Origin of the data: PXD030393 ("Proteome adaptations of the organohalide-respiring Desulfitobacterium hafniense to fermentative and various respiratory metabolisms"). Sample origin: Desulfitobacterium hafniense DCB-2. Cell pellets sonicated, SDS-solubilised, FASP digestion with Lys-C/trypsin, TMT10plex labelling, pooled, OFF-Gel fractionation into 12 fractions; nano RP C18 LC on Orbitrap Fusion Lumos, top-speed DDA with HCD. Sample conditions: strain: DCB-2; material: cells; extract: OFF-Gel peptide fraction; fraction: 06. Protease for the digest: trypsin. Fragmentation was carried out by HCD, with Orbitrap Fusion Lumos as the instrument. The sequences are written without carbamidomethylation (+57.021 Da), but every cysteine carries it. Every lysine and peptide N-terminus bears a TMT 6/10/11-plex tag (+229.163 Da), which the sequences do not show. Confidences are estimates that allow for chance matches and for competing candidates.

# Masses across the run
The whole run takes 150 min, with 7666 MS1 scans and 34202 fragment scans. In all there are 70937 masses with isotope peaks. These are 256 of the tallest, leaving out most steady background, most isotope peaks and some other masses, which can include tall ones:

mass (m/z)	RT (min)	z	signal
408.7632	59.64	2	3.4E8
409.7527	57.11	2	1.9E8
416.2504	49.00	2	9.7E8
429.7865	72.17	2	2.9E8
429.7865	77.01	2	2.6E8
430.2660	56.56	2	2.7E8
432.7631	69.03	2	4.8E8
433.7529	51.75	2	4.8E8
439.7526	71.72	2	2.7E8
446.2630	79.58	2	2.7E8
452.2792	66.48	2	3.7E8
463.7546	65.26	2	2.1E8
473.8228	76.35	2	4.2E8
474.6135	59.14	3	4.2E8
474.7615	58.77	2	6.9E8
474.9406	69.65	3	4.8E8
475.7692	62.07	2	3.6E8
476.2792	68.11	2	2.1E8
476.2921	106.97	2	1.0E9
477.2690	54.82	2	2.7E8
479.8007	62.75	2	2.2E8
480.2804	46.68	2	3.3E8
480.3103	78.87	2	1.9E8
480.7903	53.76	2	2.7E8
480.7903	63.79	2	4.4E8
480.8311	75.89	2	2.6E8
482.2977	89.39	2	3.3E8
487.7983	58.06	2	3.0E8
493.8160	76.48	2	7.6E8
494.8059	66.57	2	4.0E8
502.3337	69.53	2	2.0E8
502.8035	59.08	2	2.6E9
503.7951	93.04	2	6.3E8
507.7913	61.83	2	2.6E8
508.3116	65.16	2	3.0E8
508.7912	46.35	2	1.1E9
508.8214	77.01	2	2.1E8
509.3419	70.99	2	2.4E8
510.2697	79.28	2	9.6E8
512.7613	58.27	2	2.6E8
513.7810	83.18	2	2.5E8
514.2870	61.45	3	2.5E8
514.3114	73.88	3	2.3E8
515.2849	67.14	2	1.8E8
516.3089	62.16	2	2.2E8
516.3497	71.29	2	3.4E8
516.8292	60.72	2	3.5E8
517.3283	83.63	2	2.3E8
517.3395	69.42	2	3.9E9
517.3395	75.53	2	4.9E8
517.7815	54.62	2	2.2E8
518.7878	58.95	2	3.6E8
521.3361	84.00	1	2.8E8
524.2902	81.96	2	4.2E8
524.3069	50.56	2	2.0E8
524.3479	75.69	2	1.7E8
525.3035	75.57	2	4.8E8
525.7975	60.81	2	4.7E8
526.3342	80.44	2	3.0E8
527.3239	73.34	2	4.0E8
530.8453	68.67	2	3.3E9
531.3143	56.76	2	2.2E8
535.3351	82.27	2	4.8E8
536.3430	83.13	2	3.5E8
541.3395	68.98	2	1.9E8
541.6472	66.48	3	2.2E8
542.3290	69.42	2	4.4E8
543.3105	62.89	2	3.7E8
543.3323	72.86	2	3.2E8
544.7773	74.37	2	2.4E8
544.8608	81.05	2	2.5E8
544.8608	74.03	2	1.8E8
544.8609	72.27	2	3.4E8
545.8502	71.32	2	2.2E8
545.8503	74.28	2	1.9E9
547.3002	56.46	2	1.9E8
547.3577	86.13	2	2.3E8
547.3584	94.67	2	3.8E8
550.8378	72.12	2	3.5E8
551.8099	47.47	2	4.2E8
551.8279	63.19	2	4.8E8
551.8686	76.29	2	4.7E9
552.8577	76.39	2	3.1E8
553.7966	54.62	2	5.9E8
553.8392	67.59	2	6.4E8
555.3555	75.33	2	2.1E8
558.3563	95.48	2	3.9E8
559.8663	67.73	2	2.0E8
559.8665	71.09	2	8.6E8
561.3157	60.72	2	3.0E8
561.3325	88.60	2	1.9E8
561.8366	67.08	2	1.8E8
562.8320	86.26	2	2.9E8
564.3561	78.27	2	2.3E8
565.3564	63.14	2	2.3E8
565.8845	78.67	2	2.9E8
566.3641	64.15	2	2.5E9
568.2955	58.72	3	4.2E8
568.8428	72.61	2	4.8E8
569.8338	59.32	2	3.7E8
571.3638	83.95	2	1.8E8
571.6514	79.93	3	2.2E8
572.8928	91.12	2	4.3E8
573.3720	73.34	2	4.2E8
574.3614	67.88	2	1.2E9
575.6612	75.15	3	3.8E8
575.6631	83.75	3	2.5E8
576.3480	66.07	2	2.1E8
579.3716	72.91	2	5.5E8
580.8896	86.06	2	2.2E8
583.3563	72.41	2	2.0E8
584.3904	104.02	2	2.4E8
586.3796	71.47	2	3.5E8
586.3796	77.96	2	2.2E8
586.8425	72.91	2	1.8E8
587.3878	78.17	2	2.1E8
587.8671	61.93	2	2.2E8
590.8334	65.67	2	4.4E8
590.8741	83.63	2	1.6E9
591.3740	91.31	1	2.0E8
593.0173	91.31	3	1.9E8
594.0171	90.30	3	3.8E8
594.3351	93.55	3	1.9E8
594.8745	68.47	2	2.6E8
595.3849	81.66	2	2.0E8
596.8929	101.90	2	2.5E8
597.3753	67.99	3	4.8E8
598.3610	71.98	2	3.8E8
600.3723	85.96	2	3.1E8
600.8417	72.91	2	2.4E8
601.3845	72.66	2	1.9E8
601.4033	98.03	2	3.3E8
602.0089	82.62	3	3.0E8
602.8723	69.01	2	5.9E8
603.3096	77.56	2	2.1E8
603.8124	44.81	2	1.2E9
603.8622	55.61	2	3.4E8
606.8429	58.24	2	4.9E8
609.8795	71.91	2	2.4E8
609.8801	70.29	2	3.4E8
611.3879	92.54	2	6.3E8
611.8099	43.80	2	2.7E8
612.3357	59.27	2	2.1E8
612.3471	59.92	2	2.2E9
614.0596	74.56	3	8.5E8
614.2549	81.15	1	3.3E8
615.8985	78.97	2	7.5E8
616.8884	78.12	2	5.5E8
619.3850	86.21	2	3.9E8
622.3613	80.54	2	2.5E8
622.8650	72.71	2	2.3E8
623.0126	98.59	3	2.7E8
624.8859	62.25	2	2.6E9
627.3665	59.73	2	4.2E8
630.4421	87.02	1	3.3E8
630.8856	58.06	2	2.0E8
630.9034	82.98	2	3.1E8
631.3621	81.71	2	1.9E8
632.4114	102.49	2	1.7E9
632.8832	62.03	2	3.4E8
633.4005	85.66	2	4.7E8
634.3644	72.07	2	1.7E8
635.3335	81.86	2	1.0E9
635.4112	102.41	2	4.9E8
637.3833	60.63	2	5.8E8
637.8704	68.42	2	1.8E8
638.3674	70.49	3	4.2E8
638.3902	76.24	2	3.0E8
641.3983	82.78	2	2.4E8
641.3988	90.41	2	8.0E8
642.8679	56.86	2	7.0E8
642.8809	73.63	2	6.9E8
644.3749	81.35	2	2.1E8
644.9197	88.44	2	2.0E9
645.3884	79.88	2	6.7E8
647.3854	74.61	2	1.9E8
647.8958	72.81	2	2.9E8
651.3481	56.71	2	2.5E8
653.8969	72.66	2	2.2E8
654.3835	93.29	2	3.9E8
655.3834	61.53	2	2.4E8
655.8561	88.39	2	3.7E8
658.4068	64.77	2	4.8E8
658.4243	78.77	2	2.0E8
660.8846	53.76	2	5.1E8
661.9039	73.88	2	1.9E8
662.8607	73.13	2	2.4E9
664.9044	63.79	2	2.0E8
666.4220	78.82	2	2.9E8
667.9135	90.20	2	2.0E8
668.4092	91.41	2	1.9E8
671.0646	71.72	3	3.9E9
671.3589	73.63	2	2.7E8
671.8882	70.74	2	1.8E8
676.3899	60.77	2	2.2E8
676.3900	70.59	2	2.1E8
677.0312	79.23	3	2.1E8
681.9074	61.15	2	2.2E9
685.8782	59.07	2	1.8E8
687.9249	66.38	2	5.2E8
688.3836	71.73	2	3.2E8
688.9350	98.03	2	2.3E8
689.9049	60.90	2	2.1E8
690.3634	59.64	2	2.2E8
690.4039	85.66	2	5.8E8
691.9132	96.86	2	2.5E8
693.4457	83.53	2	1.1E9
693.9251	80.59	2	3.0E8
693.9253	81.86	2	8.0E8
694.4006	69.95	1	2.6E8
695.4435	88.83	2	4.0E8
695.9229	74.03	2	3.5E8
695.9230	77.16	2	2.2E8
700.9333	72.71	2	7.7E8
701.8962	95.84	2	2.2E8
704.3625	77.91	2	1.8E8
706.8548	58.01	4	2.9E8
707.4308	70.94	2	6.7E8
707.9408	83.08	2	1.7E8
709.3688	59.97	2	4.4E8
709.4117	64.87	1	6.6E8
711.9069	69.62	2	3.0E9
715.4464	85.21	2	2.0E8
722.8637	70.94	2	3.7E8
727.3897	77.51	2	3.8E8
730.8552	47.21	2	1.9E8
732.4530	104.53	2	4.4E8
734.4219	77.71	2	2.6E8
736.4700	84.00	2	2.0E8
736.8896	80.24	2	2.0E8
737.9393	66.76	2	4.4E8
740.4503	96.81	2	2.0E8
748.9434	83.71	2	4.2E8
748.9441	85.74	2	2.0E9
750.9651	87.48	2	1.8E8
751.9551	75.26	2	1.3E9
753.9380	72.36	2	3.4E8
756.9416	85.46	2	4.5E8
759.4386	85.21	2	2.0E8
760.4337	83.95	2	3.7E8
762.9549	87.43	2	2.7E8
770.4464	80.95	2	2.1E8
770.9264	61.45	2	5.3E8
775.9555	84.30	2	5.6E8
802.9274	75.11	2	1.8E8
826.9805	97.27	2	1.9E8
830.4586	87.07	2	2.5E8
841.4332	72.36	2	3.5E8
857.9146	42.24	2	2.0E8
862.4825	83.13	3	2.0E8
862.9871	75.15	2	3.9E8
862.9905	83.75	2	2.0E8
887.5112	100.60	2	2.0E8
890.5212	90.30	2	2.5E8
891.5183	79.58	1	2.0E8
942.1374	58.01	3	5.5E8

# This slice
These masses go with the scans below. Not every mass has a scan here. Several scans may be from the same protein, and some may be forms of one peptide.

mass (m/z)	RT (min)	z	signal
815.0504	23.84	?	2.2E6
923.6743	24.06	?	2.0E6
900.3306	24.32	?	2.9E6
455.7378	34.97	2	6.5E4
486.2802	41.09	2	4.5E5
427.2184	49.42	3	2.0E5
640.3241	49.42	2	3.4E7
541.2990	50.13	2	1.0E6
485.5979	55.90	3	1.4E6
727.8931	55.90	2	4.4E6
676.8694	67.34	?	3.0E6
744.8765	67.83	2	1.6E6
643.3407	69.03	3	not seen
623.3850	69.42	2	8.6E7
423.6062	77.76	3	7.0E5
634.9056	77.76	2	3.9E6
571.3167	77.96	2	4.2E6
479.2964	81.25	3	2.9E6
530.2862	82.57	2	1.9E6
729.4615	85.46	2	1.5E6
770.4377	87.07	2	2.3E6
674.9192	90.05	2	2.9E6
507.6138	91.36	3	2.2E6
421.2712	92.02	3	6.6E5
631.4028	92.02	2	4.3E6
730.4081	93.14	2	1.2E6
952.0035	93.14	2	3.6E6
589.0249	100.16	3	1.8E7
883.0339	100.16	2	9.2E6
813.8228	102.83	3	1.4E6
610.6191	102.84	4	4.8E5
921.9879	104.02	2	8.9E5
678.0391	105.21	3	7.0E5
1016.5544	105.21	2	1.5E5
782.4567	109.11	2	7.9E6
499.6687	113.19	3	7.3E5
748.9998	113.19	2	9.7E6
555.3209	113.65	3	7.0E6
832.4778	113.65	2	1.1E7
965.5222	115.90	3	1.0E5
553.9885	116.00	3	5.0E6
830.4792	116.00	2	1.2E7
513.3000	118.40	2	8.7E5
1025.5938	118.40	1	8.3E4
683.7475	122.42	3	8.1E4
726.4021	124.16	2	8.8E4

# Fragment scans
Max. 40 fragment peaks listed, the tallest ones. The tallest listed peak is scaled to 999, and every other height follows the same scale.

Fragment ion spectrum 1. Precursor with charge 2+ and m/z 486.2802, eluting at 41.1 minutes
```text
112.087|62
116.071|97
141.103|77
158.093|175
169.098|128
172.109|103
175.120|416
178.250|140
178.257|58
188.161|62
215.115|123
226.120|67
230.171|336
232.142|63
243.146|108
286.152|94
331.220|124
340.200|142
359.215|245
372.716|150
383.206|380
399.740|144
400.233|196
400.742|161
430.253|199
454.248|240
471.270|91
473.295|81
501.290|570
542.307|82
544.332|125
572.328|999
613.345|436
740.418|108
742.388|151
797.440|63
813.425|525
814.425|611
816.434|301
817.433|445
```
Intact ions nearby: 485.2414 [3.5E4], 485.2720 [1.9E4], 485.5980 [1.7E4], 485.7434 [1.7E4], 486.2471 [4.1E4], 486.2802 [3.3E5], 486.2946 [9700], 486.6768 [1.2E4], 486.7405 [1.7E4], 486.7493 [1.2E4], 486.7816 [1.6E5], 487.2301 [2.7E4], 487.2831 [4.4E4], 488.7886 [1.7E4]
Fragment assignments:
175.120: y1
232.142: y2
400.233: y4
471.270: y5
542.307: y6
613.345: y7
359.215: b1
430.253: b2
501.290: b3
572.328: b4
740.418: b6
797.440: b7
158.093: y1-NH3
215.115: y2-NH3
286.152: y3-NH3
383.206: y4-NH3
454.248: y5-NH3
331.220: a1
473.295: a3
544.332: a4
141.103: int(AP-CO)
169.098: int(AP)
226.120: int(PAG)
112.087: imm. R-NH3
230.171: intact tag
Interpretation: EAAAPAGR 99%
Protein: UvrABC system protein B (uvrB, B8FYX8)

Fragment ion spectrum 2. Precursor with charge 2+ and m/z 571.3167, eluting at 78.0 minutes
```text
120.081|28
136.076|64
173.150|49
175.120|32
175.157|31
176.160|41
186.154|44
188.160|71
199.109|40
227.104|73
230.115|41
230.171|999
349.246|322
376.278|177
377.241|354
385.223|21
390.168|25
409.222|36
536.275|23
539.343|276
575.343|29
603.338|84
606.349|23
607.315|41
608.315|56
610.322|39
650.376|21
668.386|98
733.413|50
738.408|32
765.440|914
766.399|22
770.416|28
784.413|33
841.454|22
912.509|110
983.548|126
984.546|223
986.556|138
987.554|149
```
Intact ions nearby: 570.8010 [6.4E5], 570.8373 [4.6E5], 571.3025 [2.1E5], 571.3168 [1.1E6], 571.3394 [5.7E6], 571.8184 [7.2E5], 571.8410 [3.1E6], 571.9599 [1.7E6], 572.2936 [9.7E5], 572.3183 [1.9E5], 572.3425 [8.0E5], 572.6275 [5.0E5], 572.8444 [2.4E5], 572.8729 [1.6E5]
Fragment assignments: none made
Interpretation: not identified

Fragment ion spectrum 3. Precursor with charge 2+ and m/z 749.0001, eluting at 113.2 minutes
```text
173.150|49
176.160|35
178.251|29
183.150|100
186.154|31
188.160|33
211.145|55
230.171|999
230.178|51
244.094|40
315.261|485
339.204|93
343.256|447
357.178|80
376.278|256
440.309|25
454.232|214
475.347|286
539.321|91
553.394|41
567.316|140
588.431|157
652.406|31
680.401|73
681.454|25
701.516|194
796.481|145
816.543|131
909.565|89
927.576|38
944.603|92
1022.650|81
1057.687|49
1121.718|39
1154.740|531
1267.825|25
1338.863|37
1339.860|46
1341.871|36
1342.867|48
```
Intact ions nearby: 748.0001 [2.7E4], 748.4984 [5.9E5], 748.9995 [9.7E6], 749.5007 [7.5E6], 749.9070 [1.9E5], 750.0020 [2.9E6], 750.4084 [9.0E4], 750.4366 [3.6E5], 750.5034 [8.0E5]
Fragment assignments:
376.278: y1
475.347: y2
588.431: y3
701.516: y4
816.543: y5
944.603: y6
1057.687: y7
1154.740: y8
343.256: b1
440.309: b2
553.394: b3
681.454: b4
796.481: b5
909.565: b6
1022.650: b7
1121.718: b8
927.576: y6-NH3
315.261: a1
183.150: int(PL-CO)
211.145: int(PL)
244.094: int(QD)
339.204: int(PLQ)
357.178: int(LQD)
454.232: int(PLQD)
567.316: int(PLQDL)
680.401: int(PLQDLI)
230.171: intact tag
Interpretation: IPLQDLIVK 99%
Protein: Iron-sulfur cluster binding protein (Dhaf_3260, B8G1M6)

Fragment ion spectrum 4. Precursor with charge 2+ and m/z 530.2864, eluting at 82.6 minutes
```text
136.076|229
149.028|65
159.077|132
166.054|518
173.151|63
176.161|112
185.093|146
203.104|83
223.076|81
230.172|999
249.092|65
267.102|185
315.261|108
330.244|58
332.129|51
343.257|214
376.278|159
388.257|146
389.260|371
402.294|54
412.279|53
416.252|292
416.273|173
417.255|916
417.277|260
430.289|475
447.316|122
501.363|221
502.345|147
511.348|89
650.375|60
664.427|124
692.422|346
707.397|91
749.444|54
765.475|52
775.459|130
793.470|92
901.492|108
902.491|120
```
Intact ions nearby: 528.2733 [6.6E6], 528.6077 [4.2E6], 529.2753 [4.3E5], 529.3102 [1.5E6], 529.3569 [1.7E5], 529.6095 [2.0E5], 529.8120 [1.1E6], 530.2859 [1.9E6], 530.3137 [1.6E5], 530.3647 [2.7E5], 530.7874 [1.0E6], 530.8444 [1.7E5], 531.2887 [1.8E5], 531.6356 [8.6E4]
Fragment assignments:
166.054: y1
267.102: y2
343.257: b1
430.289: b2
692.422: b4
793.470: b5
203.104: y2-CH4SO
249.092: y2-H2O
412.279: b2-H2O
511.348: b3-H2O
775.459: b5-H2O
315.261: a1
402.294: a2
501.363: a3
664.427: a4
765.475: a5
136.076: imm. Y
230.172: intact tag
Interpretation: LSVYTTM[Oxidation] 99%
Protein: Iron-sulfur cluster binding protein (Dhaf_3260, B8G1M6)

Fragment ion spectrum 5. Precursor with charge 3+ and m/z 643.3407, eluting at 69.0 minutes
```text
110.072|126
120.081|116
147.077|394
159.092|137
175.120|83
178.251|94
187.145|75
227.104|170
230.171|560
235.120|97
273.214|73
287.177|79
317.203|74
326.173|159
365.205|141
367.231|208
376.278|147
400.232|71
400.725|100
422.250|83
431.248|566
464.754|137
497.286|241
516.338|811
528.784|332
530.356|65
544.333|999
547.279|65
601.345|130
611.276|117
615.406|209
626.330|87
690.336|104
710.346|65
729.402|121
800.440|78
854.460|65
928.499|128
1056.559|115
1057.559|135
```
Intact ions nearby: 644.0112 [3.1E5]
Fragment assignments:
147.077: y1
367.231: b1
601.345: b3
729.402: b4
365.205: b4^2
800.440: b5
400.725: b5^2
928.499: b6
464.754: b6^2
1056.559: b7
528.784: b7^2
326.173: int(PEV)
690.336: int(PHQAQQ)
110.072: imm. H
159.092: imm. W
230.171: intact tag
1057.559: b7+i
Interpretation: HPHQAQQPEVWTIQ 99%
Protein: Large ribosomal subunit protein uL13 (rplM, B8FW04)

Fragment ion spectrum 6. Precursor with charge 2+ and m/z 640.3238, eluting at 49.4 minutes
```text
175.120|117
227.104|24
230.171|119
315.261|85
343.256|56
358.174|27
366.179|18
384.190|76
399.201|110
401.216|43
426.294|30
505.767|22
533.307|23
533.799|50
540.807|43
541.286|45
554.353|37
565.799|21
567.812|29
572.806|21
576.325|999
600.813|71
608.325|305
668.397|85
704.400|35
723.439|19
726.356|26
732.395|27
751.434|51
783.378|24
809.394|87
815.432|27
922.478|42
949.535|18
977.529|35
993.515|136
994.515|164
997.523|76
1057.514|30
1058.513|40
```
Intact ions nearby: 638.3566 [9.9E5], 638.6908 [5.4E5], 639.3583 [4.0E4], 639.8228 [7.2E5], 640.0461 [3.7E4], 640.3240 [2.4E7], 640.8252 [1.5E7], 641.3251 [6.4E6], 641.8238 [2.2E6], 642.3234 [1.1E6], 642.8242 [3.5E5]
Fragment assignments:
175.120: y1
401.216: y3
343.256: b1
732.395: b4
384.190: y3-NH3
726.356: y6-CH4SO
426.294: b2-CH4SO
554.353: b3-CH4SO
668.397: b4-CH4SO
815.432: b5-CH4SO
315.261: a1
704.400: a4
608.325: p-CH4SO^2
230.171: intact tag
Interpretation: LM[Oxidation]QNM[Oxidation]PER 90%
Protein: Large ribosomal subunit protein uL13 (rplM, B8FW04)

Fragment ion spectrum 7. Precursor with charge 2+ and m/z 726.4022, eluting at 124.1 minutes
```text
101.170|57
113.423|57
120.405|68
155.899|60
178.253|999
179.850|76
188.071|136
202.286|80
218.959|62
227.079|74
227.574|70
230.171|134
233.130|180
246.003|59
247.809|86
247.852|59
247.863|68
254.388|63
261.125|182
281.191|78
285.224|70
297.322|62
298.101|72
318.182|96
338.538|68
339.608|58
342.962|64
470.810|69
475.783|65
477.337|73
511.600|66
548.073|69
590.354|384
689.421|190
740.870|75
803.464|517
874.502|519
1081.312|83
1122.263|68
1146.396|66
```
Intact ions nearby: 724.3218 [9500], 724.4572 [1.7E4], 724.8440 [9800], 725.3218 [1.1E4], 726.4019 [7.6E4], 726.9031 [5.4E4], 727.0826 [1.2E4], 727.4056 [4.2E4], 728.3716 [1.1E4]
Fragment assignments:
318.182: y2
590.354: b4
689.421: b5
803.464: b6
874.502: b7
230.171: intact tag
Interpretation: VFGGVNAPYIW 99%
Protein: LL-diaminopimelate aminotransferase (dapL, Q18T09)

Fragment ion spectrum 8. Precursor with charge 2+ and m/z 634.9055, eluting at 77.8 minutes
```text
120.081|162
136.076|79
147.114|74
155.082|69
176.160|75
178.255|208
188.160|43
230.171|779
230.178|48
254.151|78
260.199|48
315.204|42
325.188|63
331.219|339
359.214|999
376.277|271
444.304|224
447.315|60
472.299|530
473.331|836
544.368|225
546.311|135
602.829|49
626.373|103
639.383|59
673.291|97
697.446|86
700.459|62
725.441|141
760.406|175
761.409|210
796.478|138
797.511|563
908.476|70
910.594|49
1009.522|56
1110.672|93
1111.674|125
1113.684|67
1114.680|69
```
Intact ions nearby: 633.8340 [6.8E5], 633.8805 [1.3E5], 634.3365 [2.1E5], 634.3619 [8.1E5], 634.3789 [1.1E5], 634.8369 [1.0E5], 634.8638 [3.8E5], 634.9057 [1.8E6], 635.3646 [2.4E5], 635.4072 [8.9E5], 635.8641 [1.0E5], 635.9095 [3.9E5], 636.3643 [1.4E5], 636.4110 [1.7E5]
Fragment assignments:
376.277: y1
473.331: y2
544.368: y3
700.459: y5
797.511: y6
910.594: y7
359.214: b1
472.299: b2
626.373: b4
725.441: b5
796.478: b6
331.219: a1
444.304: a2
697.446: a5
155.082: int(PG)
254.151: int(PGV)
325.188: int(PGVA)
230.171: intact tag
Interpretation: EIPGVAPK 99%
Protein: Transcription-repair-coupling factor (mfd, B8FZB7)

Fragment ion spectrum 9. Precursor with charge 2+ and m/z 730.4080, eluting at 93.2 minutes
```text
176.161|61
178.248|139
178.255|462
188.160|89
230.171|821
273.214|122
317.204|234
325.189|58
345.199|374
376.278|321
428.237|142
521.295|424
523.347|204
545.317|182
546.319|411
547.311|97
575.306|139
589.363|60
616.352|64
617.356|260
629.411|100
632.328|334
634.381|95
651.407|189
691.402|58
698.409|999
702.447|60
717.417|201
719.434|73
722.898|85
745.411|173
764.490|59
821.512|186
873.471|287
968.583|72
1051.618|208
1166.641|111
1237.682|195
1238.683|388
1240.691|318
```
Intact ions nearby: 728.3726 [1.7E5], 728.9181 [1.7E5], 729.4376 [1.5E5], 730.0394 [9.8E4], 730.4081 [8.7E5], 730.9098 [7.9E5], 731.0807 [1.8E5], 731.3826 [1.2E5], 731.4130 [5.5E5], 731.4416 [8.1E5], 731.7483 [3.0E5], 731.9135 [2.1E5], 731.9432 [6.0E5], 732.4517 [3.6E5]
Fragment assignments:
376.278: y1
523.347: y2
651.407: y3
764.490: y4
821.512: y5
968.583: y6
345.199: b1
634.381: y3-NH3
1051.618: y7-CH4SO
428.237: b2-CH4SO
575.306: b3-CH4SO
632.328: b4-CH4SO
745.411: b5-CH4SO
873.471: b6-CH4SO
317.204: a1
698.409: p-CH4SO^2
230.171: intact tag
Interpretation: DM[Oxidation]FGIQFK 99%
Protein: NADH-quinone oxidoreductase subunit C (nuoC, B8FRK5)

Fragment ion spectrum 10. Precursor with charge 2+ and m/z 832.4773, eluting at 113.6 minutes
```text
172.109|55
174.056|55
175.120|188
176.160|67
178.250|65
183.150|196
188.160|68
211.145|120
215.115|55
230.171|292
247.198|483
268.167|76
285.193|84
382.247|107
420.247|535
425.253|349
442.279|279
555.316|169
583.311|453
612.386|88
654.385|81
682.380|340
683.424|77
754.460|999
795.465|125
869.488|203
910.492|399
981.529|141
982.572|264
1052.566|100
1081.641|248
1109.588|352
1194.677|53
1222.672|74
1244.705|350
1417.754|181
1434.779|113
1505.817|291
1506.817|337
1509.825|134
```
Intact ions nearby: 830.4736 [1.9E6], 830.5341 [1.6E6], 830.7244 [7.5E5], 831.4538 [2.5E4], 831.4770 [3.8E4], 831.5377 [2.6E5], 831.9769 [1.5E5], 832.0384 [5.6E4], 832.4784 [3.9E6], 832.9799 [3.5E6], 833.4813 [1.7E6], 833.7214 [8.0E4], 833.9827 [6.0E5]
Fragment assignments:
175.120: y1
442.279: y4
612.386: y6
683.424: y7
754.460: y8
869.488: y9
982.572: y10
1081.641: y11
1244.705: y12
420.247: b1
583.311: b2
682.380: b3
795.465: b4
910.492: b5
981.529: b6
1052.566: b7
1109.588: b8
1222.672: b9
215.115: y2-NH3
425.253: y4-NH3
555.316: a2
654.385: a3
1194.677: a9
183.150: int(LP-CO)
211.145: int(LP)
268.167: int(GLP)
230.171: intact tag
Interpretation: W[Trp->Kynurenin]YVIDAAGLPLGR 90%
Protein: Large ribosomal subunit protein uL13 (rplM, B8FW04)

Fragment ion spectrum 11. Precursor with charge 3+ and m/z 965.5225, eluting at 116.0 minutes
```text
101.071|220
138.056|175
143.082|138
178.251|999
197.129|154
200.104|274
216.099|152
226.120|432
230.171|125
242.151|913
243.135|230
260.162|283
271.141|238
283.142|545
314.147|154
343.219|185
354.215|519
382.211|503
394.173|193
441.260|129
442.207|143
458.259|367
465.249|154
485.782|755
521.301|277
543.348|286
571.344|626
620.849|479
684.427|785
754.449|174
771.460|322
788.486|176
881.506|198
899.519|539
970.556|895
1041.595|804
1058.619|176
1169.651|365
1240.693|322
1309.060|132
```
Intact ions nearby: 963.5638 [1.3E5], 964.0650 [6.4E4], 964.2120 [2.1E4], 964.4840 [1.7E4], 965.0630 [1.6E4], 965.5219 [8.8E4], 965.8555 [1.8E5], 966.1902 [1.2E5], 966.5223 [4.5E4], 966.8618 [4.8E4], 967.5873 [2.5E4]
Fragment assignments: none made
Interpretation: unassigned

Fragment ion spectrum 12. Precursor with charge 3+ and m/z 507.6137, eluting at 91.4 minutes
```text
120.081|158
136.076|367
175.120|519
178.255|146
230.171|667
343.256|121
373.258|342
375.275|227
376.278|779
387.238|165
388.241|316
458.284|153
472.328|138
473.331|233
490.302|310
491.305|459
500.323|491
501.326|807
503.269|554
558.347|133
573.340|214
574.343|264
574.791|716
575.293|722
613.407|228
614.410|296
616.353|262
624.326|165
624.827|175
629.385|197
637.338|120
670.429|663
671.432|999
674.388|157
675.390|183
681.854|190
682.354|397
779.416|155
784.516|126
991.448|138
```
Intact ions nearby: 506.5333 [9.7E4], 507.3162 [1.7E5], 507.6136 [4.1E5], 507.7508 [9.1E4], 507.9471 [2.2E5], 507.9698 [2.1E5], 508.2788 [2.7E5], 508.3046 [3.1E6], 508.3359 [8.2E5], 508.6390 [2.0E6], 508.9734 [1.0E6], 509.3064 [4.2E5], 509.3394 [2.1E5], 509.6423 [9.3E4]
Fragment assignments: none made
Interpretation: not identified

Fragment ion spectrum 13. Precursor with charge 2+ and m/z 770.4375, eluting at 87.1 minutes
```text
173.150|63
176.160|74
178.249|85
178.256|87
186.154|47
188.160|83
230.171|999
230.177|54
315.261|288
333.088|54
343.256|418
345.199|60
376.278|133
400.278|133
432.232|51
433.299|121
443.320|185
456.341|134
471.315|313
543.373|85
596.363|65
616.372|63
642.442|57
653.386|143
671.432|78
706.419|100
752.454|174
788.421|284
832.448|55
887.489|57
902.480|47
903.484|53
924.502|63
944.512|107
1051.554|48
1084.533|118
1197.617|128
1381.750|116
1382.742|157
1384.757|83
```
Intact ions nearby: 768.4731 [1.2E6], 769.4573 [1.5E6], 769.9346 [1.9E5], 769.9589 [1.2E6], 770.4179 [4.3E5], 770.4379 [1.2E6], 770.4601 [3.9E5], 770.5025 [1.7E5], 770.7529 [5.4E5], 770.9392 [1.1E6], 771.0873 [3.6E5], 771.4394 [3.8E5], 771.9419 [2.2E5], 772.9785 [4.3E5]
Fragment assignments:
376.278: y1
433.299: y2
596.363: y3
653.386: y4
752.454: y5
924.502: y7
1084.533: y8
1197.617: y9
343.256: b1
456.341: b2
616.372: b3
788.421: b5
887.489: b6
944.512: b7
315.261: a1
333.088: int(CGD)
230.171: intact tag
Interpretation: LLCGDVGYGK 99%
Protein: Transcription-repair-coupling factor (mfd, B8FZB7)

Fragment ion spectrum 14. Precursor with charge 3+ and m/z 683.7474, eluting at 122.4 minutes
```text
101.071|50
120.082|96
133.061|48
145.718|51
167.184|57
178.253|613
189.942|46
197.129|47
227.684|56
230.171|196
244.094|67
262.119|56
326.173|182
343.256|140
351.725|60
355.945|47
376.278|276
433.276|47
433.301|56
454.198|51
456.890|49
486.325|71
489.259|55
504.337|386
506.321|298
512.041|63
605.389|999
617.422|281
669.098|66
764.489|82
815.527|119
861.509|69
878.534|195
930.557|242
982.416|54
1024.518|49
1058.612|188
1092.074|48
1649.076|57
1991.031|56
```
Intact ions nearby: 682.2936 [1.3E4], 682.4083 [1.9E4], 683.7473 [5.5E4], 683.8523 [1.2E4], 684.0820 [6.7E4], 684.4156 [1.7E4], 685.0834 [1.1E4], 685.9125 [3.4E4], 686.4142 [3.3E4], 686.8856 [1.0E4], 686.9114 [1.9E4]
Fragment assignments:
376.278: y1
504.337: y2
617.422: y3
764.489: y4
878.534: y5
343.256: b1
506.321: b2
605.389: b3
815.527: b5
930.557: b6
1058.612: b7
486.325: y2-H2O
861.509: y5-NH3
197.129: int(VP)
244.094: int(DQ)
262.119: int(NF)
326.173: int(PLD)
101.071: imm. Q
120.082: imm. F
230.171: intact tag
Interpretation: LYVPLDQLNFLQK 99%
Protein: Transcription-repair-coupling factor (mfd, B8FZB7)

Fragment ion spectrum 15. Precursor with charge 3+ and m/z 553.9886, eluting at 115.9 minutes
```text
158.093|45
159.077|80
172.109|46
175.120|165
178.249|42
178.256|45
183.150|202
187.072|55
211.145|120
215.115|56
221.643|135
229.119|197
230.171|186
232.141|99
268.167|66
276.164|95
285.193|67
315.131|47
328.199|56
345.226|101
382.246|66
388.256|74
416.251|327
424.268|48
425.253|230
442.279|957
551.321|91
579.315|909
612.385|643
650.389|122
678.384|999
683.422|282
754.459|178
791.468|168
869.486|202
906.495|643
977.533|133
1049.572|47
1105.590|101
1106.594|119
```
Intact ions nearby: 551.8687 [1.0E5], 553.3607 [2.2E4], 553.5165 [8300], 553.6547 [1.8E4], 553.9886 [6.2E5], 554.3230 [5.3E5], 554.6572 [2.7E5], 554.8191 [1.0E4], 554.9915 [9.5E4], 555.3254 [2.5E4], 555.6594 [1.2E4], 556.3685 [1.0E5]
Against scan 10, this peptide measures about 4.00 Da lighter. The peaks in common include scan 10's y1, y4, y6, y7, y8 and y9. Moved by the same mass: that scan's b1 to 416.251, b2 to 579.315, b3 to 678.384, b4 to 791.468, b5 to 906.495.
Fragment assignments:
175.120: y1
232.141: y2
345.226: y3
442.279: y4
221.643: y4^2
612.385: y6
683.422: y7
754.459: y8
869.486: y9
416.251: b1
579.315: b2
678.384: b3
791.468: b4
906.495: b5
977.533: b6
1105.590: b8
158.093: y1-NH3
215.115: y2-NH3
328.199: y3-NH3
424.268: y4-H2O
425.253: y4-NH3
388.256: a1
551.321: a2
650.389: a3
159.077: int(DA-CO)
183.150: int(LP-CO)
187.072: int(DA)
211.145: int(LP)
229.119: int(ID)
268.167: int(GLP)
315.131: int(DAAG)
230.171: intact tag
1106.594: b8+i
Interpretation: WYVIDAAGLPLGR 99%
Protein: Large ribosomal subunit protein uL13 (rplM, B8FW04)

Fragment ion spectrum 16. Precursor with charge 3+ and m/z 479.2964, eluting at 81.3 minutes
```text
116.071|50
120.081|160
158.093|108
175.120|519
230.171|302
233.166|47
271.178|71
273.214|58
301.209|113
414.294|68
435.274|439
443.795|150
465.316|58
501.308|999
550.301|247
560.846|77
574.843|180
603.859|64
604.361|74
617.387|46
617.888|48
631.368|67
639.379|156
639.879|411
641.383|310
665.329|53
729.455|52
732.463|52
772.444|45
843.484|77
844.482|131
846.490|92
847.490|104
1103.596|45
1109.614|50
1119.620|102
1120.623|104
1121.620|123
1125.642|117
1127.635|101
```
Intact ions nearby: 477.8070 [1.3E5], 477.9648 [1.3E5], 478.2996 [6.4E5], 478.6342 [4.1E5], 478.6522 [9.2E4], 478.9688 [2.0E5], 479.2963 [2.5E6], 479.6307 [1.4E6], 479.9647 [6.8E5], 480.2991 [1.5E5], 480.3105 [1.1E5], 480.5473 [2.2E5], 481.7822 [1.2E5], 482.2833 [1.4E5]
Fragment assignments:
175.120: y1
435.274: y3
550.301: y4
665.329: y5
301.209: b1
414.294: b2
443.795: b4^2
501.308: b5^2
574.843: b6^2
158.093: y1-NH3
271.178: y2-NH3
273.214: a1
120.081: imm. F
230.171: intact tag
Interpretation: ALKDDFLR 99%
Protein: Iron-sulfur cluster binding protein (Dhaf_3260, B8G1M6)

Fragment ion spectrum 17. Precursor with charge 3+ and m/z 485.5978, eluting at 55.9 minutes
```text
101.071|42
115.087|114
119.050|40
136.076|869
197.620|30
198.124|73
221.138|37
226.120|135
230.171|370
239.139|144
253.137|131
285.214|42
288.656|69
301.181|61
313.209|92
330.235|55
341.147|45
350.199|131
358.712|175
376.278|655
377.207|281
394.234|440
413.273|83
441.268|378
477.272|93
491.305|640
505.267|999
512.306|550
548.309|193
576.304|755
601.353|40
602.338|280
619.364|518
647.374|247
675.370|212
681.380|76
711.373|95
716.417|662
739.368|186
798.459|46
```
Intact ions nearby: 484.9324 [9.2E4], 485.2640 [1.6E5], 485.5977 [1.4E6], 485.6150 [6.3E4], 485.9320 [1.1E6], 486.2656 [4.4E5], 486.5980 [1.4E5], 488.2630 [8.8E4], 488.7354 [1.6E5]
Fragment assignments:
376.278: y1
491.305: y2
619.364: y3
716.417: y4
358.712: y4^2
377.207: b1
505.267: b2
576.304: b3
739.368: b4
601.353: y3-H2O
602.338: y3-NH3
301.181: y3-H2O^2
350.199: y4-NH3^2
441.268: b2-CH4SO
512.306: b3-CH4SO
675.370: b4-CH4SO
477.272: a2
548.309: a3
711.373: a4
198.124: int(PQ-CO)
226.120: int(PQ)
341.147: int(PQD)
101.071: imm. Q
136.076: imm. Y
230.171: intact tag
Interpretation: M[Oxidation]QAYPQDK 99%
Protein: Ferredoxin (Dhaf_3403, B8FPI9)

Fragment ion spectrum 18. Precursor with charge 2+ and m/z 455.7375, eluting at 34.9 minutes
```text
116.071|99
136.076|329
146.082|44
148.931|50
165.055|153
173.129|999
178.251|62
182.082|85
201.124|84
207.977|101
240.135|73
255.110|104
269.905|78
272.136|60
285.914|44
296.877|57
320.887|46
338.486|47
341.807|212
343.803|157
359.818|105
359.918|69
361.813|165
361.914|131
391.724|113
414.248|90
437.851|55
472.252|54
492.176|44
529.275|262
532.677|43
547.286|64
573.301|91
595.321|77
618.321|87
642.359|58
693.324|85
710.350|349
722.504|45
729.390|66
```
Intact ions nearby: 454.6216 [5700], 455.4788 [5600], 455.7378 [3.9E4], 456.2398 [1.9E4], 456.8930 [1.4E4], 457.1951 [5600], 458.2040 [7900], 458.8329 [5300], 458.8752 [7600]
Fragment assignments: none made
Interpretation: none found

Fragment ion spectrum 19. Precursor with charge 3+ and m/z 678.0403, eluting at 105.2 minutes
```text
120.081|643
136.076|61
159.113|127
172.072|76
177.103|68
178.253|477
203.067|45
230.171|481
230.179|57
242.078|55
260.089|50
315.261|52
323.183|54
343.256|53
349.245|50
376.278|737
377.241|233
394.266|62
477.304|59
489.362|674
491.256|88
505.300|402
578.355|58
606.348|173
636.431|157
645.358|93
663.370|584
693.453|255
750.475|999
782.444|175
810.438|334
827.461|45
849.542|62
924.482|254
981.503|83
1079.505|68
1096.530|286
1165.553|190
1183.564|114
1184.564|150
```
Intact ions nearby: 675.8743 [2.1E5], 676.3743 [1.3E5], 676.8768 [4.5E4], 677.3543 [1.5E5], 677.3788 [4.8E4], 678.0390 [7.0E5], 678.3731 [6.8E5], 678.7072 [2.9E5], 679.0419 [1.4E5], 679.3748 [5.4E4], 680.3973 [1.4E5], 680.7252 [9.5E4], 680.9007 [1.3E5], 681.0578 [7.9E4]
Fragment assignments:
376.278: y1
489.362: y2
636.431: y3
693.453: y4
750.475: y5
849.542: y6
377.241: b1
505.300: b2
606.348: b3
663.370: b4
810.438: b5
924.482: b6
981.503: b7
1096.530: b8
1183.564: b9
645.358: b4-H2O
1079.505: b8-NH3
1165.553: b9-H2O
349.245: a1
477.304: a2
578.355: a3
782.444: a5
172.072: int(NG)
203.067: int(DS)
242.078: int(GDS-H2O)
260.089: int(GDS)
120.081: imm. F
230.171: intact tag
1184.564: b9+i
Interpretation: FQTGFNGDSVGGFLK 99%
Protein: DoxX family protein (Dhaf_1362, B8G2A0)

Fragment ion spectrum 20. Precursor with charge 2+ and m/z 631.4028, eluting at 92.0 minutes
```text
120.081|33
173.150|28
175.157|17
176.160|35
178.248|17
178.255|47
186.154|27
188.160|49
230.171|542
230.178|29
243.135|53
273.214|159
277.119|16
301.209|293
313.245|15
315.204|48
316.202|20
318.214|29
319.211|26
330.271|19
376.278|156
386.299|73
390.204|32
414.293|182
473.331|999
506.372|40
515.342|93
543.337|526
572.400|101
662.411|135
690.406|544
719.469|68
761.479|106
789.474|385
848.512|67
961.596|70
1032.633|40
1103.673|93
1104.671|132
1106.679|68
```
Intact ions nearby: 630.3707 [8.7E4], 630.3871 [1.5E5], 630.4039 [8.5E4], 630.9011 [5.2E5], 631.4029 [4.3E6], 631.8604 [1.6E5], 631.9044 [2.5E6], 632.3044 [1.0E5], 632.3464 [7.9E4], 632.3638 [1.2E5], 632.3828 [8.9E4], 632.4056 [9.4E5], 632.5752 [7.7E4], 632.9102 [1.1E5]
Fragment assignments:
376.278: y1
473.331: y2
572.400: y3
719.469: y4
848.512: y5
961.596: y6
301.209: b1
414.293: b2
543.337: b3
690.406: b4
789.474: b5
273.214: a1
386.299: a2
515.342: a3
662.411: a4
761.479: a5
243.135: int(LE)
277.119: int(EF)
390.204: int(LEF)
120.081: imm. F
230.171: intact tag
Interpretation: ALEFVPK 99%
Protein: Ferredoxin (Dhaf_3403, B8FPI9)

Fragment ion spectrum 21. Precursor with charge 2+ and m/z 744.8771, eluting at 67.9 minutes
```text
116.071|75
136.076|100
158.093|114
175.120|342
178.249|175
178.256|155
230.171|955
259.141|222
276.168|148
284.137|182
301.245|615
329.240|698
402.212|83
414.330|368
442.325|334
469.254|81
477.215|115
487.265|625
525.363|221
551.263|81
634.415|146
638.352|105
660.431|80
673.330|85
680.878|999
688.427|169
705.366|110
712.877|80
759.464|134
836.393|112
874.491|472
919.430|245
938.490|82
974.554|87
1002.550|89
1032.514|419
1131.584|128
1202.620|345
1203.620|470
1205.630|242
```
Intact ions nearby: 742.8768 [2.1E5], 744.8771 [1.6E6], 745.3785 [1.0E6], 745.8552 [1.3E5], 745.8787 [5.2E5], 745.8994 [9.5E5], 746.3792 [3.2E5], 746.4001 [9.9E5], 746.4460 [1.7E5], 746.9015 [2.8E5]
Fragment assignments:
175.120: y1
276.168: y2
551.263: y4
329.240: b1
442.325: b2
938.490: b6
158.093: y1-NH3
259.141: y2-NH3
487.265: y4-CH4SO
673.330: y6-CH4SO
836.393: y7-CH4SO
525.363: b3-CH4SO
688.427: b4-CH4SO
759.464: b5-CH4SO
874.491: b6-CH4SO
1002.550: b7-CH4SO
301.245: a1
414.330: a2
712.877: p-CH4SO^2
136.076: imm. Y
230.171: intact tag
Interpretation: VIM[Oxidation]YADQM[Oxidation]TR 99%
Protein: UvrABC system protein B (uvrB, B8FYX8)

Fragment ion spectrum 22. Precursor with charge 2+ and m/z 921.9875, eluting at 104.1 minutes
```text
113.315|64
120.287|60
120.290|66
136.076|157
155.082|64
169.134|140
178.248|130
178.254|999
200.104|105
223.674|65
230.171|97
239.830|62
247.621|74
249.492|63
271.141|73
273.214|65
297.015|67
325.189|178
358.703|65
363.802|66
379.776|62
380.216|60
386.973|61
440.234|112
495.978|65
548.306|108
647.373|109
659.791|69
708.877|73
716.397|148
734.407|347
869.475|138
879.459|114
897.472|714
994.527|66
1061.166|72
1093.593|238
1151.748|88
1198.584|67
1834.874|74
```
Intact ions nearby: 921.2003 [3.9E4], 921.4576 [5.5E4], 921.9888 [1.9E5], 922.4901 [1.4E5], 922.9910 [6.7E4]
Fragment assignments:
548.306: b3
647.373: b4
734.407: b5
897.472: b6
994.527: b7
1093.593: b8
716.397: b5-H2O
879.459: b6-H2O
869.475: a6
200.104: int(AGA)
271.141: int(NGV)
325.189: int(PVQ)
136.076: imm. Y
230.171: intact tag
Interpretation: FNGVSYPVQAGAAAVY 90%
Protein: LL-diaminopimelate aminotransferase (dapL, Q18T09)

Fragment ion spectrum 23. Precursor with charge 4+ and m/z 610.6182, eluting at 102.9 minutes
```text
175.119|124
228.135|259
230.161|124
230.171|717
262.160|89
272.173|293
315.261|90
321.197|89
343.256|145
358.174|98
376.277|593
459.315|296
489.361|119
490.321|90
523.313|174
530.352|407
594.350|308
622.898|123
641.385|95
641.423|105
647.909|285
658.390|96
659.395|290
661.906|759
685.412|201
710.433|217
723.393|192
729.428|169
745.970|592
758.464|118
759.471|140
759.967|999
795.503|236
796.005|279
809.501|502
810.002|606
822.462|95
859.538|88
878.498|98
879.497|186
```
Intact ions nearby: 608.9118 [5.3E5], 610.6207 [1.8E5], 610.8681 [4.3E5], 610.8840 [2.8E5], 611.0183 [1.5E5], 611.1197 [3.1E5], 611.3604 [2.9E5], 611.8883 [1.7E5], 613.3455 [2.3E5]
Fragment assignments:
376.277: y1
523.313: y2
262.160: y2^2
594.350: y3
723.393: y4
822.462: y5
343.256: b1
685.412: b5
661.906: b11^2
710.433: b12^2
759.967: b13^2
809.501: b14^2
459.315: y2-CH4SO
230.161: y2-CH4SO^2
530.352: y3-CH4SO
659.395: y4-CH4SO
758.464: y5-CH4SO
315.261: a1
228.135: int(GIG)
230.171: intact tag
810.002: b14^2+i
Interpretation: LGIGDVTRPLAPVVVEAM[Oxidation]K 99%
Protein: LL-diaminopimelate aminotransferase (dapL, Q18T09)

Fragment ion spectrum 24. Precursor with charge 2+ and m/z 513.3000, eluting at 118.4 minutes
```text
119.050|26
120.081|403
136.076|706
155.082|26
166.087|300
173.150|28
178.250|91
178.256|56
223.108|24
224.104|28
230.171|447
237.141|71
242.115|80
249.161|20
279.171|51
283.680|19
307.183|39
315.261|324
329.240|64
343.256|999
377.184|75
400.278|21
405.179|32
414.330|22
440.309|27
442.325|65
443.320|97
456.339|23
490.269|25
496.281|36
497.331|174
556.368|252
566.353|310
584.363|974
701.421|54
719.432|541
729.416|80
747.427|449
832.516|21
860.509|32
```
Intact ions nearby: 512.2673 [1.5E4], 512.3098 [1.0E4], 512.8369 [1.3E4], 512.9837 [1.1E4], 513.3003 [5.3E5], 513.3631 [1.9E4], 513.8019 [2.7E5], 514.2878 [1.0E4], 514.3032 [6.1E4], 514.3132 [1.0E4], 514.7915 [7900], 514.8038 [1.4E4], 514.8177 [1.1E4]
Fragment assignments:
166.087: y1
279.171: y2
343.256: b1
440.309: b2
497.331: b3
584.363: b4
747.427: b5
860.509: b6
566.353: b4-H2O
729.416: b5-H2O
315.261: a1
556.368: a4
719.432: a5
832.516: a6
155.082: int(PG)
224.104: int(PGS-H2O)
242.115: int(PGS)
405.179: int(PGSY)
120.081: imm. F
136.076: imm. Y
230.171: intact tag
Interpretation: LPGSYLF 90%; LPGSYIF 10%
Protein: LL-diaminopimelate aminotransferase (dapL, Q18T09)

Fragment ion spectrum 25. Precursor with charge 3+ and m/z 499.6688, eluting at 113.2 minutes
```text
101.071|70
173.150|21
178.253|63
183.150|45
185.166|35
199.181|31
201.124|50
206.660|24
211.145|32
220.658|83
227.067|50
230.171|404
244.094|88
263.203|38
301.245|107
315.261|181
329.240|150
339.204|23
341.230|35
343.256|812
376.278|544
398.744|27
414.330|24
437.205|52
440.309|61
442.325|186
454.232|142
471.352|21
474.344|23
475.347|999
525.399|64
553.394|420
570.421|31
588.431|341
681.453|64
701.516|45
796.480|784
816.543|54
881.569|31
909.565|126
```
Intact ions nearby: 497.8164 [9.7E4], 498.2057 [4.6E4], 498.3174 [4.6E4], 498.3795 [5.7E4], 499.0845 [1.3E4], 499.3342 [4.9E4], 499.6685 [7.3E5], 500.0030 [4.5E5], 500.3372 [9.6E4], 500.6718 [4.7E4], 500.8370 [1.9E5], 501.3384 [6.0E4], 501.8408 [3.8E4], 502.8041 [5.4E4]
Same neutral mass as scan 3, at another charge and at about the same time. Shared peaks include that scan's b4, b5, b6, y1, y2, y3, y4 and y5.
Fragment assignments:
376.278: y1
475.347: y2
588.431: y3
701.516: y4
816.543: y5
343.256: b1
440.309: b2
553.394: b3
681.453: b4
796.480: b5
909.565: b6
570.421: y3-H2O
315.261: a1
525.399: a3
881.569: a6
183.150: int(PL-CO)
211.145: int(PL)
244.094: int(QD)
339.204: int(PLQ)
454.232: int(PLQD)
101.071: imm. Q
230.171: intact tag
Interpretation: IPLQDLIVK 99%
Protein: Iron-sulfur cluster binding protein (Dhaf_3260, B8G1M6)

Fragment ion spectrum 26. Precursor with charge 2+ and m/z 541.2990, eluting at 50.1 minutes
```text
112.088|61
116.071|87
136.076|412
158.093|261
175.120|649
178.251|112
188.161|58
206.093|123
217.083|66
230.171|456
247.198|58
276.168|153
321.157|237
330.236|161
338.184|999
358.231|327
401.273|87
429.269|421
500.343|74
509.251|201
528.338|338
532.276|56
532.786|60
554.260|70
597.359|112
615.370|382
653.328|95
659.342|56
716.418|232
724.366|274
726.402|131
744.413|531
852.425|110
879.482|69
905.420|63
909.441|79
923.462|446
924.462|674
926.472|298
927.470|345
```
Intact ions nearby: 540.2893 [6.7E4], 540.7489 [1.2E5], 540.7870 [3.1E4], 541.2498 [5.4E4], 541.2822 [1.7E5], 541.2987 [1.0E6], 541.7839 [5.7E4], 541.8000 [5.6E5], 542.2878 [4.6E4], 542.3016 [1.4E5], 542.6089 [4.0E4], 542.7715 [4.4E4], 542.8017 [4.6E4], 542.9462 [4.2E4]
Fragment assignments:
175.120: y1
338.184: y2
554.260: y4
653.328: y5
724.366: y6
358.231: b1
429.269: b2
528.338: b3
615.370: b4
744.413: b5
158.093: y1-NH3
321.157: y2-NH3
597.359: b4-H2O
726.402: b5-H2O
330.236: a1
401.273: a2
500.343: a3
716.418: a5
532.786: p-NH3^2
217.083: int(SE)
112.088: imm. R-NH3
136.076: imm. Y
230.171: intact tag
Interpretation: QAVSEYR 99%
Protein: Ferredoxin (Dhaf_3403, B8FPI9)

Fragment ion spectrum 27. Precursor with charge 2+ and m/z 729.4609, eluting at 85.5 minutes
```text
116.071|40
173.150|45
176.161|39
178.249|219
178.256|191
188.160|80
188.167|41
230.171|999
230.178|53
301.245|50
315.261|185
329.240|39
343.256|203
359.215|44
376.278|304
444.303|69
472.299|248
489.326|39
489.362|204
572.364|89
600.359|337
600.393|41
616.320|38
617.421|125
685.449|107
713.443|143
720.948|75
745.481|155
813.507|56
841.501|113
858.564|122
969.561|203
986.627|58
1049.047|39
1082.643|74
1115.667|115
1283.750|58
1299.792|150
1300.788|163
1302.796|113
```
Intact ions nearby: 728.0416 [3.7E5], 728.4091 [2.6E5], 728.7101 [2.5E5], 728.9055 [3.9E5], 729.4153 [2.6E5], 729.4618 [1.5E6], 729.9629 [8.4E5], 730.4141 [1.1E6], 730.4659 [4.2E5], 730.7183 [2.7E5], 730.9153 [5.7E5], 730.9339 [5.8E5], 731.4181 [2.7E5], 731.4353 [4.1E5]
Fragment assignments:
376.278: y1
489.362: y2
617.421: y3
745.481: y4
858.564: y5
986.627: y6
1115.667: y7
343.256: b1
472.299: b2
600.359: b3
713.443: b4
841.501: b5
969.561: b6
1082.643: b7
600.393: y3-NH3
315.261: a1
444.303: a2
572.364: a3
685.449: a4
813.507: a5
720.948: p-NH3^2
230.171: intact tag
Interpretation: IEQIQQLK 99%
Protein: Transcription-repair-coupling factor (mfd, B8FZB7)

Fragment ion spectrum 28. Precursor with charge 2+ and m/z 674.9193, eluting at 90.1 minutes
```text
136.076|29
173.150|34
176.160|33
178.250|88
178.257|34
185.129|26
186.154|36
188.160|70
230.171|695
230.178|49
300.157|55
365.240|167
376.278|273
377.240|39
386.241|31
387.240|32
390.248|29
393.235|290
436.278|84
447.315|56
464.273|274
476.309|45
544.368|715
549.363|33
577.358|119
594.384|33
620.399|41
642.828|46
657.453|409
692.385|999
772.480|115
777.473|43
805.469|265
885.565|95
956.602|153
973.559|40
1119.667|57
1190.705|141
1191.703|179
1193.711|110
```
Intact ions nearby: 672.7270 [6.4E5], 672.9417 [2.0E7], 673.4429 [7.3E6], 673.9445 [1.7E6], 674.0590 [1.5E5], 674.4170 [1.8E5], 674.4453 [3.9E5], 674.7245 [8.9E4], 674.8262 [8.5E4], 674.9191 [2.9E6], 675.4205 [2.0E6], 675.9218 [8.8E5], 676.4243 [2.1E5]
Fragment assignments:
376.278: y1
447.315: y2
544.368: y3
657.453: y4
772.480: y5
885.565: y6
956.602: y7
393.235: b1
464.273: b2
577.358: b3
692.385: b4
805.469: b5
973.559: b7
365.240: a1
436.278: a2
549.363: a3
777.473: a5
185.129: int(AL)
300.157: int(ALD)
136.076: imm. Y
230.171: intact tag
Interpretation: YALDLPAK 99%
Protein: 2-isopropylmalate synthase (leuA, Q24PE3)

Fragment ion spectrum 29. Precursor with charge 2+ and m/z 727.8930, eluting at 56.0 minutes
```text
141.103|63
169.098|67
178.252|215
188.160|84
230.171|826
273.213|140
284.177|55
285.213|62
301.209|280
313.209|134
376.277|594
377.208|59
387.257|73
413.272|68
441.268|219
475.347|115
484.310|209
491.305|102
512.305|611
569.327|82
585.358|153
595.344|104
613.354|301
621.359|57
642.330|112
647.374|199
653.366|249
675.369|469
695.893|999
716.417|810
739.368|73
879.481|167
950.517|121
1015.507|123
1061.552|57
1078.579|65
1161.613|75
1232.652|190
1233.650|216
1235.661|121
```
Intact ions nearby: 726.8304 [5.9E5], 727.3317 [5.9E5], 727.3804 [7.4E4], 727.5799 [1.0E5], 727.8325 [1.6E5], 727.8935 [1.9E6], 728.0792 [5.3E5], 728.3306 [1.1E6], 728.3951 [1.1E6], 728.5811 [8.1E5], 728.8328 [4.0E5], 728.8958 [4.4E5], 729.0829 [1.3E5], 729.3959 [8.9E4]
The same neutral mass as scan 17, in a different charge state and at about the same time. The peaks in common include scan 17's b1, b4, y1, y2 and y4.
Fragment assignments:
376.277: y1
491.305: y2
716.417: y4
879.481: y5
950.517: y6
1078.579: y7
377.208: b1
739.368: b4
1061.552: y7-NH3
441.268: b2-CH4SO
512.305: b3-CH4SO
675.369: b4-CH4SO
1015.507: b7-CH4SO
695.893: p-CH4SO^2
230.171: intact tag
Interpretation: M[Oxidation]QAYPQDK 99%
Protein: Ferredoxin (Dhaf_3403, B8FPI9)

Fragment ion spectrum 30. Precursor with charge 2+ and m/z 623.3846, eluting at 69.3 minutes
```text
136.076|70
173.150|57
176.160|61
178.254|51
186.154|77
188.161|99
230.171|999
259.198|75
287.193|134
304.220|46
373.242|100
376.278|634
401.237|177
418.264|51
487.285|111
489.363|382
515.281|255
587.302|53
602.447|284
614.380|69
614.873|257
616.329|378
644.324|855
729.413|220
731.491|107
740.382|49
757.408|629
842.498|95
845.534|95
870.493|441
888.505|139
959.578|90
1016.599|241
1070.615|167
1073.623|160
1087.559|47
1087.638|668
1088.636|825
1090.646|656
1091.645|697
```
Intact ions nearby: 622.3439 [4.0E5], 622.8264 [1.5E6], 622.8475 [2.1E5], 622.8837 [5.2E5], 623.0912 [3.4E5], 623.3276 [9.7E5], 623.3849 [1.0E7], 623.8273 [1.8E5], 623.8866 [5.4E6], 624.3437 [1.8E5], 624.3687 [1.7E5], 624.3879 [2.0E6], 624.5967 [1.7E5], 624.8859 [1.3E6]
Fragment assignments:
376.278: y1
489.363: y2
602.447: y3
731.491: y4
845.534: y5
959.578: y6
287.193: b1
401.237: b2
515.281: b3
644.324: b4
757.408: b5
870.493: b6
740.382: b5-NH3
259.198: a1
373.242: a2
487.285: a3
616.329: a4
729.413: a5
842.498: a6
614.380: p-H2O^2
614.873: p-NH3^2
230.171: intact tag
Interpretation: GNNELLK 99%
Protein: NADH-quinone oxidoreductase subunit C (nuoC, B8FRK5)

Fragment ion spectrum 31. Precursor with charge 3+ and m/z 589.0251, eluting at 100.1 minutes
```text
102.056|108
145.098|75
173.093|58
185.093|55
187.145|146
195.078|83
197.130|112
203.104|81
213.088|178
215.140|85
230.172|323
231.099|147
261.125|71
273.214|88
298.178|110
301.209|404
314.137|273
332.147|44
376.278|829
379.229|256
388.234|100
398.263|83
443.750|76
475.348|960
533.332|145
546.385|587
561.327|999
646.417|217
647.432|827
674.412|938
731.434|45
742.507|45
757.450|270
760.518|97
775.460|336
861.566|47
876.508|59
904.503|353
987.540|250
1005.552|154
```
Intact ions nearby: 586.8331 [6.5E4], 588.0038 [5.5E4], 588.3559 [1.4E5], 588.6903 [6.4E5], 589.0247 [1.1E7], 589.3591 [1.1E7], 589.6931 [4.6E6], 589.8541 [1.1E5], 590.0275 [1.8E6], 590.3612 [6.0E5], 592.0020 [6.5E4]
Fragment assignments:
376.278: y1
475.348: y2
546.385: y3
647.432: y4
760.518: y5
861.566: y6
301.209: b1
398.263: b2
561.327: b3
674.412: b4
775.460: b5
904.503: b6
1005.552: b7
742.507: y5-H2O
757.450: b5-H2O
987.540: b7-H2O
273.214: a1
533.332: a3
646.417: a4
876.508: a6
145.098: int(TA-CO)
173.093: int(TA)
187.145: int(IT-CO)
197.130: int(IT-H2O)
203.104: int(TE-CO)
213.088: int(TE-H2O)
215.140: int(IT)
231.099: int(TE)
261.125: int(PY)
314.137: int(TET-H2O)
332.147: int(TET)
102.056: imm. E
230.172: intact tag
Interpretation: APYITETLTAVK 99%
Protein: NADH-quinone oxidoreductase subunit C (nuoC, B8FRK5)

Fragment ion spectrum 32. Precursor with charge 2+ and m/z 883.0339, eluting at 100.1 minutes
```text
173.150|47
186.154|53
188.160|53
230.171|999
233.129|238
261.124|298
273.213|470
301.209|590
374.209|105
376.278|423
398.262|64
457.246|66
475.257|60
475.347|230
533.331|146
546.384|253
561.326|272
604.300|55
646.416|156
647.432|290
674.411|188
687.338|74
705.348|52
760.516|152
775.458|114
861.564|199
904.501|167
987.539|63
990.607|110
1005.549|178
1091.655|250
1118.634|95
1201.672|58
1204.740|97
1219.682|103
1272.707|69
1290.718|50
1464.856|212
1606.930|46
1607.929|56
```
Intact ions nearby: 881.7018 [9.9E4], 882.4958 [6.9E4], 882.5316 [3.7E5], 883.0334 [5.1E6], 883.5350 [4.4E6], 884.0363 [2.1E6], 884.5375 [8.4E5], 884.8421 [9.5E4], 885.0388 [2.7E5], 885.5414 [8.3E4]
Same neutral mass as scan 31, at another charge and at about the same time. Shared peaks include that scan's b6, b7, y1, y2, y3, y4, y5 and y6.
Fragment assignments:
376.278: y1
475.347: y2
546.384: y3
647.432: y4
760.516: y5
861.564: y6
990.607: y7
1091.655: y8
1204.740: y9
1464.856: y11
301.209: b1
398.262: b2
561.326: b3
674.411: b4
775.458: b5
904.501: b6
1005.549: b7
1118.634: b8
1219.682: b9
1290.718: b10
987.539: b7-H2O
1201.672: b9-H2O
1272.707: b10-H2O
273.213: a1
533.331: a3
646.416: a4
233.129: int(PY-CO)
261.124: int(PY)
374.209: int(PYI)
475.257: int(PYIT)
604.300: int(PYITE)
705.348: int(PYITET)
230.171: intact tag
Interpretation: APYITETLTAVK 99%
Protein: NADH-quinone oxidoreductase subunit C (nuoC, B8FRK5)

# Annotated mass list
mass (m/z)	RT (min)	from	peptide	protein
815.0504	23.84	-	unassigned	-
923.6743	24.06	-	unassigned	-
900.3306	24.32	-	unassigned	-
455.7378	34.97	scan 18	unassigned	-
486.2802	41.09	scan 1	EAAAPAGR	uvrB
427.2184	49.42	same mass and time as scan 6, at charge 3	LM[Oxidation]QNM[Oxidation]PER	rplM
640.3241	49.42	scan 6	LM[Oxidation]QNM[Oxidation]PER	rplM
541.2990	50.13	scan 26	QAVSEYR	Ferredoxin (B8FPI9)
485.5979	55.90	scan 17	M[Oxidation]QAYPQDK	Ferredoxin (B8FPI9)
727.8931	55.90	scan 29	M[Oxidation]QAYPQDK	Ferredoxin (B8FPI9)
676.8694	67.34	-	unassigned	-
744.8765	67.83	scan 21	VIM[Oxidation]YADQM[Oxidation]TR	uvrB
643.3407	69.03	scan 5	HPHQAQQPEVWTIQ	rplM
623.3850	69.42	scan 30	GNNELLK	nuoC
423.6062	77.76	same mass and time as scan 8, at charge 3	EIPGVAPK	mfd
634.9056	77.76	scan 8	EIPGVAPK	mfd
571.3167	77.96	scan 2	unassigned	-
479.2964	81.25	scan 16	ALKDDFLR	Iron-sulfur cluster binding protein (B8G1M6)
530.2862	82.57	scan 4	LSVYTTM[Oxidation]	Iron-sulfur cluster binding protein (B8G1M6)
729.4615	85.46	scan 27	IEQIQQLK	mfd
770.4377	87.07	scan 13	LLCGDVGYGK	mfd
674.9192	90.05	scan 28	YALDLPAK	leuA
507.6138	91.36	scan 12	unassigned	-
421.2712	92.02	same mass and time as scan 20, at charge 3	ALEFVPK	Ferredoxin (B8FPI9)
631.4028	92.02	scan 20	ALEFVPK	Ferredoxin (B8FPI9)
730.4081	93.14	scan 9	DM[Oxidation]FGIQFK	nuoC
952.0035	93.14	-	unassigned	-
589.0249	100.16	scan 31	APYITETLTAVK	nuoC
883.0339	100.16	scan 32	APYITETLTAVK	nuoC
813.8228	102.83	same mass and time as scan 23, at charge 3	LGIGDVTRPLAPVVVEAM[Oxidation]K	dapL
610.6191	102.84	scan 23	LGIGDVTRPLAPVVVEAM[Oxidation]K	dapL
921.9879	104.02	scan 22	FNGVSYPVQAGAAAVY	dapL
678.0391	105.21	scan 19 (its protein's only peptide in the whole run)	FQTGFNGDSVGGFLK	DoxX family protein (B8G2A0) (rests on one peptide)
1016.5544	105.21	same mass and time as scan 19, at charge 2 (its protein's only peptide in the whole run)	FQTGFNGDSVGGFLK	DoxX family protein (B8G2A0) (rests on one peptide)
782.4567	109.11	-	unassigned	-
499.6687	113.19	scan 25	IPLQDLIVK	Iron-sulfur cluster binding protein (B8G1M6)
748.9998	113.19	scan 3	IPLQDLIVK	Iron-sulfur cluster binding protein (B8G1M6)
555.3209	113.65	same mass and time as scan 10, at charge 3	W[Trp->Kynurenin]YVIDAAGLPLGR	rplM
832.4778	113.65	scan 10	W[Trp->Kynurenin]YVIDAAGLPLGR	rplM
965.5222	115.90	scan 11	unassigned	-
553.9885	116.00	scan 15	WYVIDAAGLPLGR	rplM
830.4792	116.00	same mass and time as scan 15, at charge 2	WYVIDAAGLPLGR	rplM
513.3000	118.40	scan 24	LPGSYLF	dapL
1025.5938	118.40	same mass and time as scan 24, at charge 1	LPGSYLF	dapL
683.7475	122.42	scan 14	LYVPLDQLNFLQK	mfd
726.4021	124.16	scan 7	VFGGVNAPYIW	dapL

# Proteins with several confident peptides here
- Scans 1 and 21: 2 peptides of UvrABC system protein B (uvrB, B8FYX8). These scans cover residues 547-556 and 667-674 of its 683 residues.
- Scans 3, 4, 16 and 25: 3 peptides of Iron-sulfur cluster binding protein (Dhaf_3260, B8G1M6). These scans cover residues 16-23, 266-272 and 377-385 of its 480 residues.
- Scans 5, 6, 10 and 15: 3 peptides of Large ribosomal subunit protein uL13 (rplM, B8FW04). These scans cover residues 15-27, 92-99 and 130-143 of its 143 residues.
- Scans 7, 22, 23 and 24: 4 peptides of LL-diaminopimelate aminotransferase (dapL, Q18T09). These scans cover residues 11-17, 39-57, 292-307 and 340-350 of its 411 residues.
- Scans 8, 13, 14 and 27: 4 peptides of Transcription-repair-coupling factor (mfd, B8FZB7). These scans cover residues 391-398, 565-577, 672-681 and 1117-1124 of its 1197 residues.
- Scans 9, 30, 31 and 32: 3 peptides of NADH-quinone oxidoreductase subunit C (nuoC, B8FRK5). These scans cover residues 2-8, 35-46 and 115-122 of its 163 residues.
- Scans 17, 20, 26 and 29: 3 peptides of Ferredoxin (Dhaf_3403, B8FPI9). These scans cover residues 35-41, 224-231 and 290-296 of its 347 residues.